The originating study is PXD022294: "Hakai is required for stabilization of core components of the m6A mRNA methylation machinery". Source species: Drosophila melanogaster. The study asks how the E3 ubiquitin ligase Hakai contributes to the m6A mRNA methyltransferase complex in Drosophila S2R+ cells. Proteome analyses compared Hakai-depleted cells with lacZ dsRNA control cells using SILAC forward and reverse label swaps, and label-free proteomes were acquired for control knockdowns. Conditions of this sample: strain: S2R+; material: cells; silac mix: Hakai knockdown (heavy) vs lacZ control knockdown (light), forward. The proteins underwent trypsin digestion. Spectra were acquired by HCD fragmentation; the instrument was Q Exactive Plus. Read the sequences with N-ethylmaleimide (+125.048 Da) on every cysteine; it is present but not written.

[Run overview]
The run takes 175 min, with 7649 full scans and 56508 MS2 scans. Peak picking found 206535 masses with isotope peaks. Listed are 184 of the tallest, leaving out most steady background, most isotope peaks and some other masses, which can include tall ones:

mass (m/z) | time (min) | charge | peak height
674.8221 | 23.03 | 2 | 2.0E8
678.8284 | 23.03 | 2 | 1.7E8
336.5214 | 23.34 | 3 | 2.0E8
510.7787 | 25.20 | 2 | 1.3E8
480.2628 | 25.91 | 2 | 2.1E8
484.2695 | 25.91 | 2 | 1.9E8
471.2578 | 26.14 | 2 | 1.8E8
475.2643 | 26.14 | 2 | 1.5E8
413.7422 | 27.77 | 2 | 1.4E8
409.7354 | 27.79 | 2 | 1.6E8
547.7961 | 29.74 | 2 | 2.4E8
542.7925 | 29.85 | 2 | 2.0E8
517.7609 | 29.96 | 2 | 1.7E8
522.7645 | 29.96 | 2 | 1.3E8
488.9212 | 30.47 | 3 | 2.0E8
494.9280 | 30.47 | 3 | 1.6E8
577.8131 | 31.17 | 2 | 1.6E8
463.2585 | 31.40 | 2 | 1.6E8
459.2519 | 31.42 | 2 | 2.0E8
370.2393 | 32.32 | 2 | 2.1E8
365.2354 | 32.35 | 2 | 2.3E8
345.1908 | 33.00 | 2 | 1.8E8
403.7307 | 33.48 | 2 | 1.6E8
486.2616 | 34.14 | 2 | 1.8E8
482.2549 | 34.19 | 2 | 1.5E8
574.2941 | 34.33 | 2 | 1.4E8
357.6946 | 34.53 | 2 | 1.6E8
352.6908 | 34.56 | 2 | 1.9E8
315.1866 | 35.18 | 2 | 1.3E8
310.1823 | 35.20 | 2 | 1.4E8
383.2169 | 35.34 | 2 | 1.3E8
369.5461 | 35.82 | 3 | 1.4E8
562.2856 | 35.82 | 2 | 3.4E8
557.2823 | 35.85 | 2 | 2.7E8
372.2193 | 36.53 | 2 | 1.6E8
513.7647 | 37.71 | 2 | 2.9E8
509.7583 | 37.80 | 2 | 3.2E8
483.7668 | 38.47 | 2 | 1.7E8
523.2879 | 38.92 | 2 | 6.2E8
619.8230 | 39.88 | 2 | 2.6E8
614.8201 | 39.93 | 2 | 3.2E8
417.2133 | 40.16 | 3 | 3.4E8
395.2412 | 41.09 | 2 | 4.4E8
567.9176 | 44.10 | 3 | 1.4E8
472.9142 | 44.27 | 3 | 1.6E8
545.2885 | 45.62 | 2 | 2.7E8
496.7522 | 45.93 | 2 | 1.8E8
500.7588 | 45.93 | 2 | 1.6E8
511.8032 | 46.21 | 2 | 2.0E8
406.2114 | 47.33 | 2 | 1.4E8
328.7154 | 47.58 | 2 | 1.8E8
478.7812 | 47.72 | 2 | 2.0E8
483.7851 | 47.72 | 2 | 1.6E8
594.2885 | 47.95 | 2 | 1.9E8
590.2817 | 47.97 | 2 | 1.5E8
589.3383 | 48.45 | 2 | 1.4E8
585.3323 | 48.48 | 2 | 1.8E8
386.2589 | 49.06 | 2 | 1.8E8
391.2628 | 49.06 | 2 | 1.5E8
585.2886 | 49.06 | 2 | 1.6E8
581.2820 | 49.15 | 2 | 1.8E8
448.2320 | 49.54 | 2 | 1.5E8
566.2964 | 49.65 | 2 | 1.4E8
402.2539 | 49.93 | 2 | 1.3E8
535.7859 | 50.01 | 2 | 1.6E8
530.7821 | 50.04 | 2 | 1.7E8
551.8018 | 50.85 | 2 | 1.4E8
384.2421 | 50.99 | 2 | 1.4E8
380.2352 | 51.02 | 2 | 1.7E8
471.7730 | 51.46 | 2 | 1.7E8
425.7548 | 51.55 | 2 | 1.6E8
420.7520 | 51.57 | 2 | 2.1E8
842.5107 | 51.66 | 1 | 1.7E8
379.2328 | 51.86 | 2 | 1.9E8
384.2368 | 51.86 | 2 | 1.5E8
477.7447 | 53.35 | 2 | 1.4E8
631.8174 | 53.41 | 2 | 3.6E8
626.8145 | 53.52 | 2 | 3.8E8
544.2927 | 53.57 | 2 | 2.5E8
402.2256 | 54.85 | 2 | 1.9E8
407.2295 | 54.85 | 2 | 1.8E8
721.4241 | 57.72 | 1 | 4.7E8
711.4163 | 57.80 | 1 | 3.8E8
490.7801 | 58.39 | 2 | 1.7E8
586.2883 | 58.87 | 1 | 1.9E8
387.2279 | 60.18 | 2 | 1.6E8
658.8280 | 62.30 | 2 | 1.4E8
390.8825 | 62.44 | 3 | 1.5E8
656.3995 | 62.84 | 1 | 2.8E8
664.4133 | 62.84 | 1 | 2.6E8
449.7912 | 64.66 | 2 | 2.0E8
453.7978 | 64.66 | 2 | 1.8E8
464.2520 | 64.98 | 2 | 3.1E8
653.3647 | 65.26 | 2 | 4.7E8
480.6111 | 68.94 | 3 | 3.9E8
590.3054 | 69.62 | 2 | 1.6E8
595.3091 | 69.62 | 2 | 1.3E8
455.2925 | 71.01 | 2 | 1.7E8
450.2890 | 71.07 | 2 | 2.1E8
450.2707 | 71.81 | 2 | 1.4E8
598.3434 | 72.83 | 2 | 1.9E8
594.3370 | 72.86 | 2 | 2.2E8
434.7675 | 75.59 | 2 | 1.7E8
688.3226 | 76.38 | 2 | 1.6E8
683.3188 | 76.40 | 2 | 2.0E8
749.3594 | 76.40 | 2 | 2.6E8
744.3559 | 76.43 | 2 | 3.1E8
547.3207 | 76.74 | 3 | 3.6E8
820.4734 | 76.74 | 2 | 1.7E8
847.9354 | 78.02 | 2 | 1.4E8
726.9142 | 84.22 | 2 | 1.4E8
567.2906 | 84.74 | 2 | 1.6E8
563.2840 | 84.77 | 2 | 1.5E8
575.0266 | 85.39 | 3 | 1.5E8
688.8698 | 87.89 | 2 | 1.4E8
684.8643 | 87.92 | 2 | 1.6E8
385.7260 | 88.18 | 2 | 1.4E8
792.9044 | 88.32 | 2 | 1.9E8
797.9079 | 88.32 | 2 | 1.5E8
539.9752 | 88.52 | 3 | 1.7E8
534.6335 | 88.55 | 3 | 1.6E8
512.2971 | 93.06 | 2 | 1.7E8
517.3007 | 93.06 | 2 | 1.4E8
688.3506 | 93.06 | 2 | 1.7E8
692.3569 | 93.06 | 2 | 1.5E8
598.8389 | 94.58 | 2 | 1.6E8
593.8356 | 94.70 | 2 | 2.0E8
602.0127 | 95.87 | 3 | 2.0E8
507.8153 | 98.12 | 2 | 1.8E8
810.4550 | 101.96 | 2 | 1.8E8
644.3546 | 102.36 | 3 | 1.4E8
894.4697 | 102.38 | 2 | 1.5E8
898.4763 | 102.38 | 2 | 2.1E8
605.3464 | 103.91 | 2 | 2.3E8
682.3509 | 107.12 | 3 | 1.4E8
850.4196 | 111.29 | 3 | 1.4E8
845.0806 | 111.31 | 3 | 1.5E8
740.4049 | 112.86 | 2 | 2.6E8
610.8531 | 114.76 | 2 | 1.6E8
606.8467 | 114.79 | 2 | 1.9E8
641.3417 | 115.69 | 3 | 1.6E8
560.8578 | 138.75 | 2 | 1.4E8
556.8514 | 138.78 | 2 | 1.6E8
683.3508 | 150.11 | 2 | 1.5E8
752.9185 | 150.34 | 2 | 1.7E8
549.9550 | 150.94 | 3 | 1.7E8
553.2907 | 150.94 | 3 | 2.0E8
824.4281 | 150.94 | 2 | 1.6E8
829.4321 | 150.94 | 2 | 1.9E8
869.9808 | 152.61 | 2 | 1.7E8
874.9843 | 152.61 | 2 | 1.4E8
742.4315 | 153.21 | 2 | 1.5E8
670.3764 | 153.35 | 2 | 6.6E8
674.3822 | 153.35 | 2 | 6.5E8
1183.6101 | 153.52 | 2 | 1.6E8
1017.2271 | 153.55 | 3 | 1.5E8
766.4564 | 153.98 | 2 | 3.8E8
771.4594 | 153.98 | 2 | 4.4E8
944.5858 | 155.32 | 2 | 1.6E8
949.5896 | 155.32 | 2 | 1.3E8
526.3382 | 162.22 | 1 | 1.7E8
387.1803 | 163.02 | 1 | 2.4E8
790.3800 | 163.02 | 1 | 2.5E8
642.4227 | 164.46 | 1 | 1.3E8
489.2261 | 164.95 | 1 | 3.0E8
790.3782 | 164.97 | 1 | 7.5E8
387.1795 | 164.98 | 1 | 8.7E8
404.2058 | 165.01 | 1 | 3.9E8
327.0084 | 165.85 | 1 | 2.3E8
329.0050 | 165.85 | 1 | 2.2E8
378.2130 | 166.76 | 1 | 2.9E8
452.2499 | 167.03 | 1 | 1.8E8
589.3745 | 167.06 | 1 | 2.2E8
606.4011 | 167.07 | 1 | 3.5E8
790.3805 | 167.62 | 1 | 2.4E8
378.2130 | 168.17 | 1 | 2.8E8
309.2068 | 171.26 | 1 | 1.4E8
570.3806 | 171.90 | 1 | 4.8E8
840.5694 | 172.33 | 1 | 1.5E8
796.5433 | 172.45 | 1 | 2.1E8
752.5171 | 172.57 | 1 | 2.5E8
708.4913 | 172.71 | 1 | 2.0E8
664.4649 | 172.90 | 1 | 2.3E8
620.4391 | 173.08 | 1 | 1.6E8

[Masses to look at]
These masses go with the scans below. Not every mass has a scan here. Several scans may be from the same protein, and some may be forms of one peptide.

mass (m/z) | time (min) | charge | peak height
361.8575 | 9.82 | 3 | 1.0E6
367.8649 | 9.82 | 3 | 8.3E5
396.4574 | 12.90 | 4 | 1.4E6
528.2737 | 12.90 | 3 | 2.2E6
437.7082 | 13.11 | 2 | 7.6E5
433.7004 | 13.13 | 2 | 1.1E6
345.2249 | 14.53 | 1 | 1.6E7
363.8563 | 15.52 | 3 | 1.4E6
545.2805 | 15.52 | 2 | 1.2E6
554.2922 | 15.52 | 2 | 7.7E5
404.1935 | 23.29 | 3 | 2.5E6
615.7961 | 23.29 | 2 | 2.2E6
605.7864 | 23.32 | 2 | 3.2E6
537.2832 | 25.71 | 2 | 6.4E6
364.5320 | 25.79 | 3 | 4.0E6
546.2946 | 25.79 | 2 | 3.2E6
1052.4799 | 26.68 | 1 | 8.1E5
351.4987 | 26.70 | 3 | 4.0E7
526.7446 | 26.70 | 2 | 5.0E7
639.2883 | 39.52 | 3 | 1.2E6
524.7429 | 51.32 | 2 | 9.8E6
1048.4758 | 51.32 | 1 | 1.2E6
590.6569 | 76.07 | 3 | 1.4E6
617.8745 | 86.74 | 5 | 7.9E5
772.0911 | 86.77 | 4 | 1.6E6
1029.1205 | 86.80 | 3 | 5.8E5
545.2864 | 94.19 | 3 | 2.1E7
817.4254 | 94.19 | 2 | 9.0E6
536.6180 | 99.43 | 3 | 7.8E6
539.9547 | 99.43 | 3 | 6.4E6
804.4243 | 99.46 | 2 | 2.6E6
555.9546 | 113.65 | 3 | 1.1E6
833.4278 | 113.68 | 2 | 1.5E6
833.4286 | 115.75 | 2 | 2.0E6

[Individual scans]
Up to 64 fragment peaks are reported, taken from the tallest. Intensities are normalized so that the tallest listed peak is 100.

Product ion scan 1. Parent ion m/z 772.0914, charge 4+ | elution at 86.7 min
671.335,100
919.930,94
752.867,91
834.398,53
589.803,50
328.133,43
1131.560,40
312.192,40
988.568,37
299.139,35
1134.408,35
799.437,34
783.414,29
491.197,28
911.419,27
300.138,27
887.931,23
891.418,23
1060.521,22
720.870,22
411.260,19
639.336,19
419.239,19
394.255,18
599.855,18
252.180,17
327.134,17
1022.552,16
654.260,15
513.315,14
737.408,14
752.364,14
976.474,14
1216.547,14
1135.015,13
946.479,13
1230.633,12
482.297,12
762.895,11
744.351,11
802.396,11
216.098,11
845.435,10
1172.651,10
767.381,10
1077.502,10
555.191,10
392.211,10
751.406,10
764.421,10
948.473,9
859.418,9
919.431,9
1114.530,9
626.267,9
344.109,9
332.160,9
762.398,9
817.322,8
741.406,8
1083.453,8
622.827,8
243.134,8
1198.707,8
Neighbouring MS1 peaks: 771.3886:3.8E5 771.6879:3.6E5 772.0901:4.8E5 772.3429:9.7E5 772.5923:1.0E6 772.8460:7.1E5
Peptide matches:
- VCYYYDSDIGNYYYGQGHPM[+15.9949]K[+8.0142]PHR[+10.0083] | high, 99%
Fragment annotation: 299.14 [internal-YY-CO]; 300.14 [a2]; 327.13 [internal-YY]; 328.13 [b2]; 419.24 [y3]; 491.20 [b3]; 555.19 [internal-CYY]; 589.80 [y10²⁺]; 626.27 [a4]; 639.34 [y11-CH4SO²⁺]; 654.26 [b4]; 671.34 [y11²⁺]; 720.87 [y12-CH4SO²⁺]; 744.35 [y12-NH3²⁺]; 752.87 [y12²⁺]; 799.44 [y6]; 802.40 [y13-CH4SO²⁺]; 817.32 [b5]; 834.40 [y13²⁺]; 859.42 [y14-CH4SO²⁺]; 887.93 [y15-CH4SO²⁺]; 891.42 [y14²⁺]; 911.42 [y15-NH3²⁺]; 919.93 [y15²⁺]; 976.47 [y16²⁺]; 1077.50 [y18²⁺]; 1134.41 [b8]; 1135.02 [y19²⁺]; 1216.55 [y20²⁺]

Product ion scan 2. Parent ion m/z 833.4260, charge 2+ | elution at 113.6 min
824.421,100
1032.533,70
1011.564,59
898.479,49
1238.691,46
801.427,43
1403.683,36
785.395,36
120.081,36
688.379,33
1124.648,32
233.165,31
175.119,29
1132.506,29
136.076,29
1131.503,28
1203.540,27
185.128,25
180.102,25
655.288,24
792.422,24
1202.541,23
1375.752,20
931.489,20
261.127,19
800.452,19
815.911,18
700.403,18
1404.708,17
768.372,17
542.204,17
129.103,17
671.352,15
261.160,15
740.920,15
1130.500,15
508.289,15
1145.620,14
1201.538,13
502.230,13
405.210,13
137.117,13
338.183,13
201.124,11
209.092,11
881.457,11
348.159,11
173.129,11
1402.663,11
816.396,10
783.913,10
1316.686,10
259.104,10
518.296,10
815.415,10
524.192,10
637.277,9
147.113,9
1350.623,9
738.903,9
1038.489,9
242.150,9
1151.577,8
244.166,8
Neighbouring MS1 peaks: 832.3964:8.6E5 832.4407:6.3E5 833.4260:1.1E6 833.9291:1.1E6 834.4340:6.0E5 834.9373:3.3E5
Peptide matches:
- [+42.0106]-M[+15.9949]THNLLLNYGLYR | fairly high, 90%
Fragment annotation: 136.08 [Y immonium]; 175.12 [y1]; 338.18 [y2]; 508.29 [y4]; 524.19 [b4-H2O]; 542.20 [b4]; 637.28 [b5-H2O]; 655.29 [b5]; 671.35 [y5]; 688.38 [y11²⁺]; 738.90 [y12²⁺]; 768.37 [b6]; 785.40 [y6]; 801.43 [precursor-CH4SO²⁺]; 824.42 [precursor-H2O²⁺]; 881.46 [b7]; 898.48 [y7]; 1011.56 [y8]; 1124.65 [y9]; 1238.69 [y10]; 1375.75 [y11]

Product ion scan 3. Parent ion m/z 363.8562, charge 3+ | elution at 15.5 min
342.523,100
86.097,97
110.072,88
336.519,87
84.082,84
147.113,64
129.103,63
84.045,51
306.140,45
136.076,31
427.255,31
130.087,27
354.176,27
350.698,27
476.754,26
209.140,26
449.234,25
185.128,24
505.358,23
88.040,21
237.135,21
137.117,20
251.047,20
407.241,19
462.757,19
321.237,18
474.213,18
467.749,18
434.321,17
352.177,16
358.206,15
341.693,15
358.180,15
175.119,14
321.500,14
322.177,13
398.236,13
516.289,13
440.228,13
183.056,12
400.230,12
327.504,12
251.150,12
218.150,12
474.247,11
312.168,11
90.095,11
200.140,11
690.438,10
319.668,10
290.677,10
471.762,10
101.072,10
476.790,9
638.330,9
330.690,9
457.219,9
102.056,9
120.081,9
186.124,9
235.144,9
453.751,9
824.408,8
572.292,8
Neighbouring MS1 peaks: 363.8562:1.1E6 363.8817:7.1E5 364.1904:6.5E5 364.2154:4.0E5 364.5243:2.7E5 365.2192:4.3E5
Peptide matches:
- M[+15.9949]EIYRPHK | high, 99%
Fragment annotation: 84.05 [E-H2O immonium]; 84.08 [K-NH3 immonium]; 86.10 [L/I immonium]; 102.06 [E immonium]; 110.07 [H immonium]; 129.10 [y1-H2O]; 130.09 [y1-NH3]; 136.08 [Y immonium]; 147.11 [y1]; 342.52 [precursor-CH4SO³⁺]; 350.70 [y5²⁺]; 358.18 [precursor-NH3³⁺]; 407.24 [y6²⁺]; 462.76 [y7-H2O²⁺]; 471.76 [y7²⁺]

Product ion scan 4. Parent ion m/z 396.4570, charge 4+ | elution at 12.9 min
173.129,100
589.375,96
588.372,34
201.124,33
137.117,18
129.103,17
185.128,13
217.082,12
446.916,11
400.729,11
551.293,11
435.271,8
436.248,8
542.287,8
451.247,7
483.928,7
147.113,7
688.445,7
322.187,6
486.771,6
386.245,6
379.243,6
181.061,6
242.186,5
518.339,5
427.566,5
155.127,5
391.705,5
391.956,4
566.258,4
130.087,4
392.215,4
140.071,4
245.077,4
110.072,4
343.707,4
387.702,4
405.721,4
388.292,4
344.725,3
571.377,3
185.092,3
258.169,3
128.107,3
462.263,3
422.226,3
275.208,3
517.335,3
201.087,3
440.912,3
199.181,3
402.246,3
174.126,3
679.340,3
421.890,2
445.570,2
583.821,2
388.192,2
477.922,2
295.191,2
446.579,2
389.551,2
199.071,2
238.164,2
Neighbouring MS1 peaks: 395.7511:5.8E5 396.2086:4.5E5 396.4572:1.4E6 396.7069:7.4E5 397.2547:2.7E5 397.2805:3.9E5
Peptide matches:
- DETK[+8.0142]ETANDK[+8.0142]IHR[+10.0083] | high, 99%
Fragment annotation: 110.07 [H immonium]; 185.13 [y1]; 217.08 [a2]; 245.08 [b2]; 322.19 [y2]; 343.71 [y5²⁺]; 391.96 [precursor-H2O⁴⁺]; 392.22 [y6-NH3²⁺]; 400.73 [y6²⁺]; 435.27 [y3]; 436.25 [y7²⁺]; 446.92 [y11³⁺]; 486.77 [y8²⁺]; 542.29 [y9-H2O²⁺]; 551.29 [y9²⁺]; 566.26 [b10-NH3²⁺]; 571.38 [y4]

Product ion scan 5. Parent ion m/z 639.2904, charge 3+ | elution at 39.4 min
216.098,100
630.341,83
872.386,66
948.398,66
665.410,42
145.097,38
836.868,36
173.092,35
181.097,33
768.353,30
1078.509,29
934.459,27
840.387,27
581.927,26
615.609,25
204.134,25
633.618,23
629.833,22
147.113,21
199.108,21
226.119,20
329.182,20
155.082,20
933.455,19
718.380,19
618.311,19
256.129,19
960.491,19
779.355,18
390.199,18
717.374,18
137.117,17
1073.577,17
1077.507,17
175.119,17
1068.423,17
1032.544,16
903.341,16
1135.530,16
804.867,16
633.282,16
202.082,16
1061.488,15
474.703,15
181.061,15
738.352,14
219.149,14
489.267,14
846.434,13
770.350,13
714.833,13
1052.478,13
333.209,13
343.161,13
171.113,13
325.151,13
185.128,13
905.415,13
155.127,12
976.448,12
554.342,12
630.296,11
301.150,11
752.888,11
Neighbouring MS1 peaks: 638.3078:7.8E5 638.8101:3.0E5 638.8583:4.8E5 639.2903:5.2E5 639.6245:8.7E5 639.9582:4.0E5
Peptide matches:
- ATADEM[+15.9949]TKFHSDEYVR | high, 99%
Fragment annotation: 145.10 [a2]; 155.08 [b2-H2O]; 173.09 [b2]; 175.12 [y1]; 226.12 [b3-H2O]; 581.93 [y14³⁺]; 615.61 [y15³⁺]; 633.28 [precursor-H2O³⁺]; 633.62 [precursor-NH3³⁺]; 714.83 [y11²⁺]; 768.35 [y6]; 770.35 [y12-H2O²⁺]; 779.36 [y12²⁺]; 804.87 [y13-CH4SO²⁺]; 836.87 [y13²⁺]; 840.39 [y14-CH4SO²⁺]; 872.39 [y14²⁺]; 905.42 [y7]; 1052.48 [y8]

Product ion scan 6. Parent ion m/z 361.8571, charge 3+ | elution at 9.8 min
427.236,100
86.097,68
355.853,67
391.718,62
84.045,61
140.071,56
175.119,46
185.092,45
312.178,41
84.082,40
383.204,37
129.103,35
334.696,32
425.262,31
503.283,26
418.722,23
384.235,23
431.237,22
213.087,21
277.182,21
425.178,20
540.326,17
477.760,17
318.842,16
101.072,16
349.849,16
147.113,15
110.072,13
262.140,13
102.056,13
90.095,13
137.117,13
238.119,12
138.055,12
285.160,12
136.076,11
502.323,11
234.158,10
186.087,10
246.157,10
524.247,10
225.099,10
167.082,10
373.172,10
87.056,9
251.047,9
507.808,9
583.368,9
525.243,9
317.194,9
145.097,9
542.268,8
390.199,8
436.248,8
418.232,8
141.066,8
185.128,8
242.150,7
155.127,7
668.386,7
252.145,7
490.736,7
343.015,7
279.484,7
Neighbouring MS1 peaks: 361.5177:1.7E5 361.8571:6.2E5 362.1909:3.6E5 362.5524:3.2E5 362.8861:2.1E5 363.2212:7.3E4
Peptide matches:
- ETANDKIHR | high, 99%
Fragment annotation: 84.05 [E-H2O immonium]; 84.08 [K-NH3 immonium]; 86.10 [L/I immonium]; 87.06 [N immonium]; 102.06 [a1]; 110.07 [H immonium]; 175.12 [y1]; 186.09 [internal-AN]; 213.09 [b2-H2O]; 277.18 [y4²⁺]; 285.16 [y7³⁺]; 312.18 [y2]; 318.84 [y8³⁺]; 334.70 [y5²⁺]; 355.85 [precursor-H2O³⁺]; 383.20 [y6-NH3²⁺]; 391.72 [y6²⁺]; 418.23 [y7-H2O²⁺]; 418.72 [y7-NH3²⁺]; 425.26 [y3]; 427.24 [y7²⁺]; 477.76 [y8²⁺]; 668.39 [y5]

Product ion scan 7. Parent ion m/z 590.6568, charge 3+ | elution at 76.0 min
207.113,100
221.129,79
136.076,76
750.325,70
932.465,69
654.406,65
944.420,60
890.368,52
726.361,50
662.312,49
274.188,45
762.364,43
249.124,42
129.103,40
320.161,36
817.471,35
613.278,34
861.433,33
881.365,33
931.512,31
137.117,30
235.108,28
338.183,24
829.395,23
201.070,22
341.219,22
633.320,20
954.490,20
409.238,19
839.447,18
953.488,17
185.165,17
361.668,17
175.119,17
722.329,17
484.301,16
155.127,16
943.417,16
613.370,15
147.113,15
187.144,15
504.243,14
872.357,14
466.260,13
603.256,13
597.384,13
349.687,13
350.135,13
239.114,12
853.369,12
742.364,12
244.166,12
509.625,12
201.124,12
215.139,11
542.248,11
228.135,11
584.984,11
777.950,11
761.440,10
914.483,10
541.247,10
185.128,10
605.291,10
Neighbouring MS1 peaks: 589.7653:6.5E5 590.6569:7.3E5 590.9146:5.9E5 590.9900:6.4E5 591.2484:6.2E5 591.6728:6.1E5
Peptide matches:
- M[+15.9949]THNLLLNYGLYR[+10.0083]K[+8.0142] | high, 98%
Fragment annotation: 136.08 [Y immonium]; 137.12 [y1-H2O]; 155.13 [y1]; 341.22 [internal-NLL]; 409.24 [y6²⁺]; 466.26 [y7²⁺]; 484.30 [y3]; 584.98 [precursor-NH3³⁺]; 597.38 [y4]; 613.28 [b5]; 654.41 [y5]; 726.36 [b6]; 761.44 [y12²⁺]; 817.47 [y6]; 839.45 [b7]; 914.48 [y7-NH3]; 931.51 [y7]; 953.49 [b8]; 954.49 [b8 iso1]

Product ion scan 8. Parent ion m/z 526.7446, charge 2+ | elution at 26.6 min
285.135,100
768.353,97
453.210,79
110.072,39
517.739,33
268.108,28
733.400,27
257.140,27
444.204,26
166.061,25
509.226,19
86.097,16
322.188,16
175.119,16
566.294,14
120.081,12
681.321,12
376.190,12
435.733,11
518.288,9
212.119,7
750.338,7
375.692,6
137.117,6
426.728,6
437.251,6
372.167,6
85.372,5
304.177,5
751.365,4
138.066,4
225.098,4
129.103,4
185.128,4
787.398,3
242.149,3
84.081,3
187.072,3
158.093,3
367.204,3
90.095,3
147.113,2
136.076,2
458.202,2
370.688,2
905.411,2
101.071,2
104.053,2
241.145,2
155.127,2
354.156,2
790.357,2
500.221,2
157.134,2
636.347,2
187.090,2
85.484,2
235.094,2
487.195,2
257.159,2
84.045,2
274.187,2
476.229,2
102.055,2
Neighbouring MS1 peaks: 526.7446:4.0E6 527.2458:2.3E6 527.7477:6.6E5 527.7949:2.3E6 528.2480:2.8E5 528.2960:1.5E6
Against scan 5, this peptide measures about 863.37 Da lighter. Recurring here: scan 5's y1, y6 and y7.
Peptide matches:
- FHSDEYVR | high, 99%
Fragment annotation: 84.05 [E-H2O immonium]; 102.06 [E immonium]; 110.07 [H immonium]; 120.08 [F immonium]; 136.08 [Y immonium]; 158.09 [y1-NH3]; 175.12 [y1]; 225.10 [internal-HS]; 235.09 [b4-H2O²⁺]; 257.14 [a2]; 257.16 [y2-NH3]; 274.19 [y2]; 285.14 [b2]; 354.16 [b3-H2O]; 372.17 [b3]; 437.25 [y3]; 444.20 [y7-H2O²⁺]; 453.21 [y7²⁺]; 487.20 [b4]; 517.74 [precursor-H2O²⁺]; 566.29 [y4]; 681.32 [y5]; 750.34 [y6-H2O]; 768.35 [y6]; 905.41 [y7]

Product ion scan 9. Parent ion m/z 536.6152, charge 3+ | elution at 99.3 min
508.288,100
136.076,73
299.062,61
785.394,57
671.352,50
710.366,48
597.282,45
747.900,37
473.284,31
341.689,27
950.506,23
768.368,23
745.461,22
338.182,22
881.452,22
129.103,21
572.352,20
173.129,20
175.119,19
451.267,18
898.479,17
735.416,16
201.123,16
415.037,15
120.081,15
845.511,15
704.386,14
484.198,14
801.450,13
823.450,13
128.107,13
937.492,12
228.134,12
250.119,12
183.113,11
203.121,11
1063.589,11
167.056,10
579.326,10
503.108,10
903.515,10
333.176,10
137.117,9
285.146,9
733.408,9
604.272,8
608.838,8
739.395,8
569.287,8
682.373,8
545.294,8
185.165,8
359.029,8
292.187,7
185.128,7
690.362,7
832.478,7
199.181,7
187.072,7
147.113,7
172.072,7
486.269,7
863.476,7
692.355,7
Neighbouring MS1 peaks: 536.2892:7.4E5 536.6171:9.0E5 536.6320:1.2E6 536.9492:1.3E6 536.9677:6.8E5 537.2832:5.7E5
Against scan 2, the neutral mass is about 58.01 Da lighter. The peaks in common include that scan's y1, y2, y4, y5, y6 and y7. Moved by the same mass: that scan's b4 to 484.20, b5 to 597.28, b6 to 710.37, b7 to 823.45.
Peptide matches:
- MTHNLLLNYGLYR | fairly high, 90%
Fragment annotation: 136.08 [Y immonium]; 175.12 [y1]; 228.13 [internal-NL]; 338.18 [y2]; 451.27 [y3]; 484.20 [b4]; 508.29 [y4]; 569.29 [a5]; 597.28 [b5]; 671.35 [y5]; 682.37 [a6]; 692.36 [b6-H2O]; 710.37 [b6]; 768.37 [y6-NH3]; 785.39 [y6]; 823.45 [b7]; 881.45 [y7-NH3]; 898.48 [y7]; 937.49 [b8]
Probable second peptide in the scan: ISTDKLSQYVANLR, 3+, precursor 536.63. Ions: 201.12 [b2]; 473.28 [y4]; 545.29 [b5]; 572.35 [y5]; 735.42 [y6]; 863.48 [y7]; 950.51 [y8]; 1063.59 [y9]

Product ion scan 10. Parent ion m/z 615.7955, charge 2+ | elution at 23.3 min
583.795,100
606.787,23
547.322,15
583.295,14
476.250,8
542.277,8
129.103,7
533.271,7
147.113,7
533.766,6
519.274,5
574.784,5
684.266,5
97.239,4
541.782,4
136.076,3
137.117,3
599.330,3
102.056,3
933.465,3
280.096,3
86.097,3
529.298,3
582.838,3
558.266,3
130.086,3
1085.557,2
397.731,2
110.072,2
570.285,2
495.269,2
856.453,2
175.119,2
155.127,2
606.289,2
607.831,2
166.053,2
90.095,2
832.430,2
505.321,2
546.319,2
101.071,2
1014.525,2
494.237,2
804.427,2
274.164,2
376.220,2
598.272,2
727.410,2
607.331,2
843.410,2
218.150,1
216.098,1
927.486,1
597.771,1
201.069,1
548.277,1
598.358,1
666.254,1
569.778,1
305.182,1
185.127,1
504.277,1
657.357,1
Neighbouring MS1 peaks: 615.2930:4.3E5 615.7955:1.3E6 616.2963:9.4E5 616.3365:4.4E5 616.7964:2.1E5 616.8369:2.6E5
Peptide matches: unknown

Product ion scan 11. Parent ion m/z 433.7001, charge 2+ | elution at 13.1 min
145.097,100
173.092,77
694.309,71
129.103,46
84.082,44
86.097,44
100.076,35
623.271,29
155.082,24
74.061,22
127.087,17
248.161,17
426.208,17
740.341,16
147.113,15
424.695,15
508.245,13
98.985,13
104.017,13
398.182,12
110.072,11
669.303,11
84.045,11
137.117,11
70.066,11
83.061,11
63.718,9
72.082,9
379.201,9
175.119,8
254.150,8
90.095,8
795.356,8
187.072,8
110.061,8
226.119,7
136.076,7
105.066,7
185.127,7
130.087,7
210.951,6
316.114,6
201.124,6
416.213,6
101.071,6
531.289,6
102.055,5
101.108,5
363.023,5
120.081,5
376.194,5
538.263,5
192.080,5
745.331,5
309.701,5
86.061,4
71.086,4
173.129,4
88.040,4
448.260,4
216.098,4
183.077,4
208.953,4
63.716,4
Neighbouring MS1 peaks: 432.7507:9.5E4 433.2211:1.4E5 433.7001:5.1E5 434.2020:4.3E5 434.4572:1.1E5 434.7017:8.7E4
Peptide matches:
- ATADEMTK | high, 99%
Fragment annotation: 74.06 [T immonium]; 84.05 [E-H2O immonium]; 84.08 [K-NH3 immonium]; 88.04 [D immonium]; 101.11 [K immonium]; 102.06 [E immonium]; 129.10 [y1-H2O]; 130.09 [y1-NH3]; 145.10 [a2]; 147.11 [y1]; 155.08 [b2-H2O]; 173.09 [b2]; 187.07 [internal-AD]; 226.12 [b3-H2O]; 248.16 [y2]; 316.11 [internal-ADE]; 379.20 [y3]; 398.18 [y7²⁺]; 424.70 [precursor-H2O²⁺]; 508.25 [y4]; 623.27 [y5]; 694.31 [y6]; 795.36 [y7]

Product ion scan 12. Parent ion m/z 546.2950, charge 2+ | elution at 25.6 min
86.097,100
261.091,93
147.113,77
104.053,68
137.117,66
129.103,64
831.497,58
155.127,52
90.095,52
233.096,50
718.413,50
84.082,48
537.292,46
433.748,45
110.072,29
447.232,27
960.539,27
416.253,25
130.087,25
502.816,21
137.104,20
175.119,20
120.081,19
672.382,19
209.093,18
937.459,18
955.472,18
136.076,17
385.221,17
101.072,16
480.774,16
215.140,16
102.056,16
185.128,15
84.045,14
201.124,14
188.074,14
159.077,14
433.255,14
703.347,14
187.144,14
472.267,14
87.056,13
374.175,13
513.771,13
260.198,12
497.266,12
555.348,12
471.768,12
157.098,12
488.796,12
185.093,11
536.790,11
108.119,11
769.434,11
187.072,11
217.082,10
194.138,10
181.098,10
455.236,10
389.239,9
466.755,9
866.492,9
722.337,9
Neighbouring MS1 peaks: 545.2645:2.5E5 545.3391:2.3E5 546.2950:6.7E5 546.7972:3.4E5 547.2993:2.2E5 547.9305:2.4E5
Peptide matches:
- MEIYR[+10.0083]PHK[+8.0142] | high, 99%
Fragment annotation: 84.05 [E-H2O immonium]; 86.10 [L/I immonium]; 102.06 [E immonium]; 104.05 [M immonium]; 110.07 [H immonium]; 136.08 [Y immonium]; 137.12 [y1-H2O]; 155.13 [y1]; 233.10 [a2]; 261.09 [b2]; 374.18 [b3]; 389.24 [y3]; 416.25 [y6²⁺]; 471.77 [y7-H2O²⁺]; 472.27 [y7-H2O²⁺ iso1]; 480.77 [y7²⁺]; 537.29 [precursor-H2O²⁺]; 555.35 [y4]; 703.35 [b5]; 718.41 [y5]; 831.50 [y6]; 937.46 [b7]; 960.54 [y7]

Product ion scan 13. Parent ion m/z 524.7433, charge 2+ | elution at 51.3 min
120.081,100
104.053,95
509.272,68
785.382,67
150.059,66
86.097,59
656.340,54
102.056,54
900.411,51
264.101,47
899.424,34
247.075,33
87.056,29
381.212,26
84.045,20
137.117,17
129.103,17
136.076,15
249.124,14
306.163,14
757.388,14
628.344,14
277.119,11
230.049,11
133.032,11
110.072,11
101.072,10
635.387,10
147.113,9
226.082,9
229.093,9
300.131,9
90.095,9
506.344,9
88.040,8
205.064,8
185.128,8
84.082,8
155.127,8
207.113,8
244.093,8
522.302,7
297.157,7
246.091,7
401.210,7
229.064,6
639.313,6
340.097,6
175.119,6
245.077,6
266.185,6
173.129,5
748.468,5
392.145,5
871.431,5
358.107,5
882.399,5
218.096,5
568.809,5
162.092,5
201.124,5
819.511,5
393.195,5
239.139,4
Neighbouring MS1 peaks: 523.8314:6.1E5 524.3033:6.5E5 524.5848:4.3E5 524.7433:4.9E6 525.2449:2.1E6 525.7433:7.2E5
Peptide matches:
- R[+10.0083]VDQFENM | high, 99%
Fragment annotation: 84.05 [E-H2O immonium]; 87.06 [N immonium]; 88.04 [D immonium]; 101.07 [Q immonium]; 102.06 [E immonium]; 104.05 [M immonium]; 120.08 [F immonium]; 150.06 [y1]; 244.09 [internal-DQ]; 246.09 [y2-H2O]; 247.08 [y2-NH3]; 249.12 [internal-FE-CO]; 264.10 [y2]; 266.19 [b2]; 277.12 [internal-FE]; 381.21 [b3]; 393.20 [b6²⁺]; 509.27 [b4]; 628.34 [a5]; 639.31 [b5-NH3]; 656.34 [b5]; 757.39 [a6]; 785.38 [b6]; 871.43 [a7]; 882.40 [b7-NH3]; 899.42 [b7]

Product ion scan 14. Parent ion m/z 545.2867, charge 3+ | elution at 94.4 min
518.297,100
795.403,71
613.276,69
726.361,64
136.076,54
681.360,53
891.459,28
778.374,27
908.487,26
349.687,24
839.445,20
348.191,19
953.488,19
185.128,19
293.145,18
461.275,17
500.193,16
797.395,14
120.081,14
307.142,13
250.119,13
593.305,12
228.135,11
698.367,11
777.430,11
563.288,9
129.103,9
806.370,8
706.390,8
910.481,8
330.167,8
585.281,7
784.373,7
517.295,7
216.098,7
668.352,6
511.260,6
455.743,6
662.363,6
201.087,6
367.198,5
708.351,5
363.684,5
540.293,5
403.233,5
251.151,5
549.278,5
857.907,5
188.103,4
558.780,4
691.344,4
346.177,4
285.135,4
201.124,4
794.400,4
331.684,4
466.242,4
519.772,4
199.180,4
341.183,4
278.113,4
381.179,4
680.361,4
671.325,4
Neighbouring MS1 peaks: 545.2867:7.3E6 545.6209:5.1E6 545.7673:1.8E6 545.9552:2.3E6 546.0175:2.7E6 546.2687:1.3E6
Relative to scan 7, this peptide measures about 136.11 Da lighter. The peaks in common include scan 7's b5, b6, b7 and b8. Moved by the same mass, divided by the ion's charge: that scan's y3 to 348.19 (y2 here), y4 to 461.28 (y3 here), y5 to 518.30 (y4 here), y6 to 681.36 (y5 here), y6²⁺ to 341.18 (y5²⁺ here).
Peptide matches:
- M[+15.9949]THNLLLNYGLYR[+10.0083] | high, 98%
Fragment annotation: 136.08 [Y immonium]; 185.13 [y1]; 228.14 [internal-NL]; 250.12 [internal-NY-CO]; 278.11 [internal-NY]; 307.14 [b5²⁺]; 341.18 [y5²⁺]; 348.19 [y2]; 363.68 [b6²⁺]; 461.28 [y3]; 466.24 [internal-THNL]; 500.19 [b4]; 518.30 [y4]; 549.28 [b5-CH4SO]; 558.78 [b9²⁺]; 585.28 [a5]; 613.28 [b5]; 662.36 [b6-CH4SO]; 681.36 [y5]; 698.37 [a6]; 708.35 [b6-H2O]; 726.36 [b6]; 778.37 [y6-NH3]; 795.40 [y6]; 839.45 [b7]; 891.46 [y7-NH3]; 908.49 [y7]; 953.49 [b8]

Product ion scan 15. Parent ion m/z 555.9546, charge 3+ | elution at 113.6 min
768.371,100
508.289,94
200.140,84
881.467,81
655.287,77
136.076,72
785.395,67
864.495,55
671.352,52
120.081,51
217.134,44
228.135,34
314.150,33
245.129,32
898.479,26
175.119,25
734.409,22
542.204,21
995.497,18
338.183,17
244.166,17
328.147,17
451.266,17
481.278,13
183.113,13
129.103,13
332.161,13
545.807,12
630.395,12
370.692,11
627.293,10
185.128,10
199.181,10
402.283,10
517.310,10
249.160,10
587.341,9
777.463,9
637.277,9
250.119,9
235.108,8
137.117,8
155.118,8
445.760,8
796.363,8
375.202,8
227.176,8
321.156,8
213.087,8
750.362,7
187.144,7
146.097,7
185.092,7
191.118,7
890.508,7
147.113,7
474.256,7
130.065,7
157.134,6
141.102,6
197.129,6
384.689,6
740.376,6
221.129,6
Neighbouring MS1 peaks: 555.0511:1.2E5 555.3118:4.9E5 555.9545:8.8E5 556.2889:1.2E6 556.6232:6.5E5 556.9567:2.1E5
The same neutral mass as scan 2, at another charge and at about the same time. The peaks in common include scan 2's b5, b6, y1, y2, y4, y5, y6 and y7.
Peptide matches:
- [+42.0106]-M[+15.9949]THNLLLNYGLYR | medium, 65%
- none of these | very low, 35%
Fragment annotation: 136.08 [Y immonium]; 175.12 [y1]; 199.18 [internal-LL-CO]; 200.14 [internal-NL-CO]; 227.18 [internal-LL]; 228.14 [internal-NL]; 321.16 [y2-NH3]; 328.15 [b5²⁺]; 338.18 [y2]; 384.69 [b6²⁺]; 451.27 [y3]; 508.29 [y4]; 542.20 [b4]; 627.29 [a5]; 637.28 [b5-H2O]; 655.29 [b5]; 671.35 [y5]; 740.38 [a6]; 750.36 [b6-H2O]; 768.37 [b6]; 785.40 [y6]; 898.48 [y7]; 995.50 [b8]

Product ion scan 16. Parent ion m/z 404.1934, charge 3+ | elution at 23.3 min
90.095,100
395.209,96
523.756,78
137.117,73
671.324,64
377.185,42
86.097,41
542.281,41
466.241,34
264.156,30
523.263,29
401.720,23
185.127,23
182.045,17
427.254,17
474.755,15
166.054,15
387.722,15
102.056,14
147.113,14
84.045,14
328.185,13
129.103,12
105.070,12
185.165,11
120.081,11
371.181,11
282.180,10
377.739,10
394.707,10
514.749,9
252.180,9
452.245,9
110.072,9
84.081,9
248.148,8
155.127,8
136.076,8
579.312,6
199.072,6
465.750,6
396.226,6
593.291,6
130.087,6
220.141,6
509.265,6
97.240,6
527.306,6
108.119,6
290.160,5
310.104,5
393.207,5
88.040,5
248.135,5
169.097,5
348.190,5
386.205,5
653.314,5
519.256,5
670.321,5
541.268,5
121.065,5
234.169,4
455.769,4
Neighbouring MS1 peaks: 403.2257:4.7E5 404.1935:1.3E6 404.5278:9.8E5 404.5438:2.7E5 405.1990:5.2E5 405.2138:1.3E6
Peptide matches:
- RRVDQFENM[+15.9949] | high, 98%
Fragment annotation: 84.05 [E-H2O immonium]; 88.04 [D immonium]; 102.06 [E immonium]; 120.08 [F immonium]; 166.05 [y1]; 264.16 [b4²⁺]; 328.19 [b5²⁺]; 393.21 [b6-NH3²⁺]; 401.72 [b6²⁺]; 466.24 [b7²⁺]; 514.75 [b8-NH3²⁺]; 523.26 [b8²⁺]; 527.31 [b4]

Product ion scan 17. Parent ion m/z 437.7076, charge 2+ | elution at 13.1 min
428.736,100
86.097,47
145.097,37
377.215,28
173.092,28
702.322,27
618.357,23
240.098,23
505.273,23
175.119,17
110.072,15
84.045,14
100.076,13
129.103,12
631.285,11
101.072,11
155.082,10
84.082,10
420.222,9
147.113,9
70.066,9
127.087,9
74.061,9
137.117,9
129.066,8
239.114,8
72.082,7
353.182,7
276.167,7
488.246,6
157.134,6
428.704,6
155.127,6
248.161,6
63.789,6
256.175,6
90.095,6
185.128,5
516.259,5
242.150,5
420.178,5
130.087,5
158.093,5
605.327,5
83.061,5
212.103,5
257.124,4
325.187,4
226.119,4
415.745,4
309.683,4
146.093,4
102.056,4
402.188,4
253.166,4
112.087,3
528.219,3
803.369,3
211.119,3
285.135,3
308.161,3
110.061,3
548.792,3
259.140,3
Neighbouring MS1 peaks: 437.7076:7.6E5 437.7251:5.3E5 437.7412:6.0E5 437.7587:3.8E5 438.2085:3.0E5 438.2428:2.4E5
Compared with scan 11, the neutral mass is about 8.01 Da heavier. Recurring here: scan 11's b2. Shifted by that mass: that scan's y1 to 155.13, y2 to 256.18, y4 to 516.26, y5 to 631.29, y6 to 702.32.
Peptide matches:
- ATADEMTK[+8.0142] | high, 99%
Fragment annotation: 74.06 [T immonium]; 84.05 [E-H2O immonium]; 102.06 [E immonium]; 137.12 [y1-H2O]; 145.10 [a2]; 155.08 [b2-H2O]; 155.13 [y1]; 173.09 [b2]; 226.12 [b3-H2O]; 256.18 [y2]; 402.19 [y7²⁺]; 428.70 [precursor-H2O²⁺]; 516.26 [y4]; 631.29 [y5]; 702.32 [y6]; 803.37 [y7]

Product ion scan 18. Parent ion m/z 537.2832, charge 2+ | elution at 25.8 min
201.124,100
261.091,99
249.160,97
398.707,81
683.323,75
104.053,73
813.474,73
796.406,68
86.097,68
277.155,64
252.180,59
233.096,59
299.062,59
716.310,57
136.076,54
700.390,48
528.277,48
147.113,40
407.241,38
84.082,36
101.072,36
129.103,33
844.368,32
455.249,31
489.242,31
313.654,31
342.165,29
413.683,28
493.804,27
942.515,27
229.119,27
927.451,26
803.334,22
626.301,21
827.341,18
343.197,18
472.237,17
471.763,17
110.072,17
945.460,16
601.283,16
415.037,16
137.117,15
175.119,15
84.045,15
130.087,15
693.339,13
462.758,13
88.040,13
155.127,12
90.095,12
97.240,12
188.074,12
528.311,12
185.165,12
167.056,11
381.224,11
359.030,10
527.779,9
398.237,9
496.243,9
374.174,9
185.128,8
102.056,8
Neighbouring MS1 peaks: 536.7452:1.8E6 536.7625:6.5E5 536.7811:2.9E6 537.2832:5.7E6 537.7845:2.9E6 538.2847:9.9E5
Relative to scan 3, the neutral mass is about 15.99 Da lighter. The peaks in common include that scan's y1, y6²⁺ and y7²⁺.
Peptide matches:
- MEIYRPHK | high, 99%
Fragment annotation: 84.05 [E-H2O immonium]; 84.08 [K-NH3 immonium]; 86.10 [L/I immonium]; 102.06 [E immonium]; 104.05 [M immonium]; 110.07 [H immonium]; 129.10 [y1-H2O]; 130.09 [y1-NH3]; 136.08 [Y immonium]; 147.11 [y1]; 233.10 [a2]; 261.09 [b2]; 374.17 [b3]; 381.22 [y3]; 407.24 [y6²⁺]; 462.76 [y7-H2O²⁺]; 471.76 [y7²⁺]; 528.28 [precursor-H2O²⁺]; 693.34 [b5]; 700.39 [y5]; 813.47 [y6]; 927.45 [b7]; 942.52 [y7]

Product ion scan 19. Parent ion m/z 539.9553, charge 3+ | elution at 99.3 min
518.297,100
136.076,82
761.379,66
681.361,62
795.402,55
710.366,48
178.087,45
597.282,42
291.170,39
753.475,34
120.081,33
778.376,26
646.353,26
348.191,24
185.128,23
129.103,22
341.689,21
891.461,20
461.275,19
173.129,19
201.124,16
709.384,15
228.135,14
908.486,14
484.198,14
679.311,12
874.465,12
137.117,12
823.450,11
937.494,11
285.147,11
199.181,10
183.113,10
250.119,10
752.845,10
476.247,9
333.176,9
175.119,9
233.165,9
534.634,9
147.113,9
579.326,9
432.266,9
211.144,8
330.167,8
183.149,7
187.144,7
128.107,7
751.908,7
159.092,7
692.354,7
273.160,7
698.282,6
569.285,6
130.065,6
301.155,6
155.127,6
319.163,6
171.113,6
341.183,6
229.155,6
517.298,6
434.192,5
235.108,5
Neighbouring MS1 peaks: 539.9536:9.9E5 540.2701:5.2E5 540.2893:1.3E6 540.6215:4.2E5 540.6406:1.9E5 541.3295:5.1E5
Relative to scan 9, this peptide measures about 10.02 Da heavier. Recurring here: that scan's b4, b5, b6, b7 and b8. Moved by the same mass: that scan's y3 to 461.28, y4 to 518.30, y5 to 681.36, y6 to 795.40, y7 to 908.49.
Peptide matches:
- MTHNLLLNYGLYR[+10.0083] | high, 99%
Fragment annotation: 136.08 [Y immonium]; 171.11 [internal-GL]; 185.13 [y1]; 228.14 [internal-NL]; 341.18 [y5²⁺]; 348.19 [y2]; 461.28 [y3]; 484.20 [b4]; 518.30 [y4]; 569.29 [a5]; 597.28 [b5]; 681.36 [y5]; 692.35 [b6-H2O]; 710.37 [b6]; 778.38 [y6-NH3]; 795.40 [y6]; 823.45 [b7]; 891.46 [y7-NH3]; 908.49 [y7]; 937.49 [b8]

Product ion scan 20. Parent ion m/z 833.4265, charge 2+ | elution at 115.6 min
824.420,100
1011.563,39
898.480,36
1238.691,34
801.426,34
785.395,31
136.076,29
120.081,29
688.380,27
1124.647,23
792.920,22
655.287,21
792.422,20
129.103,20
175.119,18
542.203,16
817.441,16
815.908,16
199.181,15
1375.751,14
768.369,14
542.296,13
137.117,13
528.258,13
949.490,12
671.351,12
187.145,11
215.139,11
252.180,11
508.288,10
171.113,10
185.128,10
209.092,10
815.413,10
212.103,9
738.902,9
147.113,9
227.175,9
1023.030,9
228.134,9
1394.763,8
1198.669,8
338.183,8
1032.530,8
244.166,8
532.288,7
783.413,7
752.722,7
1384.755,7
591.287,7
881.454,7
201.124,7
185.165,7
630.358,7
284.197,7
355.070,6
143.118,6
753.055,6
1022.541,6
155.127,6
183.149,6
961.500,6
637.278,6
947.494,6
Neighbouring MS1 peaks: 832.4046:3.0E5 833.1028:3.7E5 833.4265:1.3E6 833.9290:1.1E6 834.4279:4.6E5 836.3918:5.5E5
The same precursor as scan 2, but 2 min later. The peaks in common include that scan's y6, y7, y8, y9, y10, y11, y11²⁺ and y12²⁺.
Peptide matches:
- [+42.0106]-M[+15.9949]THNLLLNYGLYR | fairly high, 90%
Fragment annotation: 136.08 [Y immonium]; 143.12 [internal-GL-CO]; 171.11 [internal-GL]; 175.12 [y1]; 199.18 [internal-LL-CO]; 227.18 [internal-LL]; 228.13 [internal-NL]; 338.18 [y2]; 508.29 [y4]; 542.20 [b4]; 591.29 [b5-CH4SO]; 637.28 [b5-H2O]; 655.29 [b5]; 671.35 [y5]; 688.38 [y11²⁺]; 738.90 [y12²⁺]; 768.37 [b6]; 785.40 [y6]; 801.43 [precursor-CH4SO²⁺]; 824.42 [precursor-H2O²⁺]; 881.45 [b7]; 898.48 [y7]; 1011.56 [y8]; 1124.65 [y9]; 1238.69 [y10]; 1375.75 [y11]

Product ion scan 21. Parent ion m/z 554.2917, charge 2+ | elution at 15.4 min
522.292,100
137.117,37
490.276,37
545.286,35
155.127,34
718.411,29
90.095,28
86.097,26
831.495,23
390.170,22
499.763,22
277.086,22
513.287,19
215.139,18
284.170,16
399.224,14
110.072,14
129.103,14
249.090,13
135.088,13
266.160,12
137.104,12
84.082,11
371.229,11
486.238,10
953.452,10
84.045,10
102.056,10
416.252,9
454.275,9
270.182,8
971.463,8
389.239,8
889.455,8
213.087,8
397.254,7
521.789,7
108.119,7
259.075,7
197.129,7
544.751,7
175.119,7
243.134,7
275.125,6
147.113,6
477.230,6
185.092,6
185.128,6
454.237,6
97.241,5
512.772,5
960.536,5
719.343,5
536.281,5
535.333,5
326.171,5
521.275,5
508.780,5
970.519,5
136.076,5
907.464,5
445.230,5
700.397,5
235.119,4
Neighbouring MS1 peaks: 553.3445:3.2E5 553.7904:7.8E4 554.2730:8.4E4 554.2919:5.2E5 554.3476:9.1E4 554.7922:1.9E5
Compared with scan 12, the neutral mass is about 15.99 Da heavier. The peaks in common include that scan's y1, y3, y5, y6, y6²⁺ and y7. Shifted by that mass: that scan's b2 to 277.09, b3 to 390.17, b5 to 719.34, b7 to 953.45.
Peptide matches:
- M[+15.9949]EIYR[+10.0083]PHK[+8.0142] | high, 99%
Fragment annotation: 84.05 [E-H2O immonium]; 86.10 [L/I immonium]; 102.06 [E immonium]; 110.07 [H immonium]; 136.08 [Y immonium]; 137.12 [y1-H2O]; 155.13 [y1]; 213.09 [b2-CH4SO]; 249.09 [a2]; 259.08 [b2-H2O]; 277.09 [b2]; 326.17 [b3-CH4SO]; 371.23 [y3-H2O]; 389.24 [y3]; 390.17 [b3]; 416.25 [y6²⁺]; 477.23 [b7²⁺]; 522.29 [precursor-CH4SO²⁺]; 545.29 [precursor-H2O²⁺]; 718.41 [y5]; 719.34 [b5]; 831.50 [y6]; 889.46 [b7-CH4SO]; 953.45 [b7]; 960.54 [y7]

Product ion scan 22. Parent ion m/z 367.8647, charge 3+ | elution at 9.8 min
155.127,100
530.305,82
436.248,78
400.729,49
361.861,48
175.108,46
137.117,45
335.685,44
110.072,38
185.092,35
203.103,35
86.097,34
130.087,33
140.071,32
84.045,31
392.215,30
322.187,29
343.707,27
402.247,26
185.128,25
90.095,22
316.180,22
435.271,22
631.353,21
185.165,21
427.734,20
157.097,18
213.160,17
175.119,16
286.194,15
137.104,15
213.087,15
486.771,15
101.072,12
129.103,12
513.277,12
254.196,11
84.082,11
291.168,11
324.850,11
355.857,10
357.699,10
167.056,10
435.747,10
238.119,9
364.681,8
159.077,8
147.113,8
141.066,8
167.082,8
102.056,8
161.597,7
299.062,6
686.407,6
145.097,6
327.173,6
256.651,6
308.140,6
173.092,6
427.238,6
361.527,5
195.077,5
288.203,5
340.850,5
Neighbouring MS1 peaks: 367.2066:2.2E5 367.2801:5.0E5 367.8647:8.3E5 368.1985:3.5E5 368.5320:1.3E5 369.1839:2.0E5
Relative to scan 4, this peptide measures about 481.23 Da lighter. The peaks in common include that scan's y1, y2, y3, y5²⁺, y6²⁺, y7²⁺ and y8²⁺.
Peptide matches:
- ETANDK[+8.0142]IHR[+10.0083] | high, 99%
Fragment annotation: 84.05 [E-H2O immonium]; 86.10 [L/I immonium]; 102.06 [a1]; 110.07 [H immonium]; 161.60 [y2²⁺]; 185.13 [y1]; 203.10 [a2]; 213.09 [b2-H2O]; 286.19 [y4²⁺]; 291.17 [y7³⁺]; 322.19 [y2]; 324.85 [y8³⁺]; 343.71 [y5²⁺]; 361.86 [precursor-H2O³⁺]; 392.22 [y6-NH3²⁺]; 400.73 [y6²⁺]; 427.24 [y7-H2O²⁺]; 427.73 [y7-NH3²⁺]; 435.27 [y3]; 436.25 [y7²⁺]; 486.77 [y8²⁺]; 686.41 [y5]

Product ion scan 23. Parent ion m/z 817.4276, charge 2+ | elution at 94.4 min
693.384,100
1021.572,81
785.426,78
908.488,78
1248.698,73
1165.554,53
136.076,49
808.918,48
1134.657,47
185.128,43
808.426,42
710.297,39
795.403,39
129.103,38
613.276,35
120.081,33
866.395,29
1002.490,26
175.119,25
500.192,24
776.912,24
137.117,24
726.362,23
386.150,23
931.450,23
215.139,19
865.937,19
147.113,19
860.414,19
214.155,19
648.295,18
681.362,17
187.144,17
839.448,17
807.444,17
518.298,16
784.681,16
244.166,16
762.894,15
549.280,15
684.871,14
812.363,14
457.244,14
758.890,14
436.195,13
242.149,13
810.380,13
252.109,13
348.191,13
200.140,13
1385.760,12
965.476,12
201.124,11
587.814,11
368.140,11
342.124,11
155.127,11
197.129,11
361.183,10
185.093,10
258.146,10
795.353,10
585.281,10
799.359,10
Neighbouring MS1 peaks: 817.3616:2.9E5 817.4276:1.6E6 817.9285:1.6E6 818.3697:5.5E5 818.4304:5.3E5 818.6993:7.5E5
The same neutral mass as scan 14, in a different charge state and at about the same time. The peaks in common include scan 14's b6, b7, y1, y2, y4, y5, y6 and y7.
Peptide matches:
- M[+15.9949]THNLLLNYGLYR[+10.0083] | high, 99%
Fragment annotation: 136.08 [Y immonium]; 185.09 [b2-CH4SO]; 185.13 [y1]; 252.11 [internal-HN]; 348.19 [y2]; 368.14 [b3-H2O]; 386.15 [b3]; 436.20 [b4-CH4SO]; 500.19 [b4]; 518.30 [y4]; 549.28 [b5-CH4SO]; 585.28 [a5]; 613.28 [b5]; 681.36 [y5]; 684.87 [y11-NH3²⁺]; 693.38 [y11²⁺]; 726.36 [b6]; 785.43 [precursor-CH4SO²⁺]; 795.40 [y6]; 808.43 [precursor-H2O²⁺]; 808.92 [precursor-NH3²⁺]; 839.45 [b7]; 908.49 [y7]; 1021.57 [y8]; 1134.66 [y9]; 1248.70 [y10]; 1385.76 [y11]

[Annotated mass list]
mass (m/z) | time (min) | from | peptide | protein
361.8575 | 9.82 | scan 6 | ETANDKIHR | Moe
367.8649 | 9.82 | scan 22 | ETANDK[+8.0142]IHR[+10.0083] | Moe
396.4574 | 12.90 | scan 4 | DETK[+8.0142]ETANDK[+8.0142]IHR[+10.0083] | Moe
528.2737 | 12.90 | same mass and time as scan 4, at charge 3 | DETK[+8.0142]ETANDK[+8.0142]IHR[+10.0083] | Moe
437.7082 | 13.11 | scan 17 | ATADEMTK[+8.0142] | HDAC1
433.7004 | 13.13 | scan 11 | ATADEMTK | HDAC1
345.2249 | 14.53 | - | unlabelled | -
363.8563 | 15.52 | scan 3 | M[+15.9949]EIYRPHK | HDAC1
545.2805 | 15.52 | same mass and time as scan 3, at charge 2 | M[+15.9949]EIYRPHK | HDAC1
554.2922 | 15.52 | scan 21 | M[+15.9949]EIYR[+10.0083]PHK[+8.0142] | HDAC1
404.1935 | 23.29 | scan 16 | RRVDQFENM[+15.9949] | Moe
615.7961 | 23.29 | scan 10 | unlabelled | -
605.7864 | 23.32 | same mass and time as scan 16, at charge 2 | RRVDQFENM[+15.9949] | Moe
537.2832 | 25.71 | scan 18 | MEIYRPHK | HDAC1
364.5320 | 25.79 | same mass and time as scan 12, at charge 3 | MEIYR[+10.0083]PHK[+8.0142] | HDAC1
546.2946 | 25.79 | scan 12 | MEIYR[+10.0083]PHK[+8.0142] | HDAC1
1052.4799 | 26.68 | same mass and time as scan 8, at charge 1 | FHSDEYVR | HDAC1
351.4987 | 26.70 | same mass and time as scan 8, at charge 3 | FHSDEYVR | HDAC1
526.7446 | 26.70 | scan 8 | FHSDEYVR | HDAC1
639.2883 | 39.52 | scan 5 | ATADEM[+15.9949]TKFHSDEYVR | HDAC1
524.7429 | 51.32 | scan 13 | R[+10.0083]VDQFENM | Moe
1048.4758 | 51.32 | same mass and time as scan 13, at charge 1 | R[+10.0083]VDQFENM | Moe
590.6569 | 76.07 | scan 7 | M[+15.9949]THNLLLNYGLYR[+10.0083]K[+8.0142] | HDAC1
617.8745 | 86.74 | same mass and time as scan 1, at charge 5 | VCYYYDSDIGNYYYGQGHPM[+15.9949]K[+8.0142]PHR[+10.0083] | HDAC1
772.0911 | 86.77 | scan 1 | VCYYYDSDIGNYYYGQGHPM[+15.9949]K[+8.0142]PHR[+10.0083] | HDAC1
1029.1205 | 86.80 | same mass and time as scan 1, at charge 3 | VCYYYDSDIGNYYYGQGHPM[+15.9949]K[+8.0142]PHR[+10.0083] | HDAC1
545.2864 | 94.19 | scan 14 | M[+15.9949]THNLLLNYGLYR[+10.0083] | HDAC1
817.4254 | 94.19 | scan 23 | M[+15.9949]THNLLLNYGLYR[+10.0083] | HDAC1
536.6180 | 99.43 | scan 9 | MTHNLLLNYGLYR | HDAC1
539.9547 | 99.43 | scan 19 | MTHNLLLNYGLYR[+10.0083] | HDAC1
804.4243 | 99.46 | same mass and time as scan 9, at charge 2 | MTHNLLLNYGLYR | HDAC1
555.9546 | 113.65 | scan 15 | [+42.0106]-M[+15.9949]THNLLLNYGLYR (uncertain) | HDAC1, if the peptide is right
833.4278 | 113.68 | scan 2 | [+42.0106]-M[+15.9949]THNLLLNYGLYR | HDAC1
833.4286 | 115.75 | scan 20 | [+42.0106]-M[+15.9949]THNLLLNYGLYR | HDAC1

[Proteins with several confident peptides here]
- Scans 1, 2, 3, 5, 7, 8, 9, 11, 12, 14, 17, 18, 19, 20, 21 and 23: 7 peptides of Histone deacetylase HDAC1 (HDAC1, Q94517). These scans cover residues 9-32 and 35-72 of its 521 residues. Scan 15 may belong here too.
- Scans 4, 6, 13, 16 and 22: 4 peptides of Moesin/ezrin/radixin homolog 1 (Moe, P46150). These scans cover residues 535-547 and 570-578 of its 578 residues.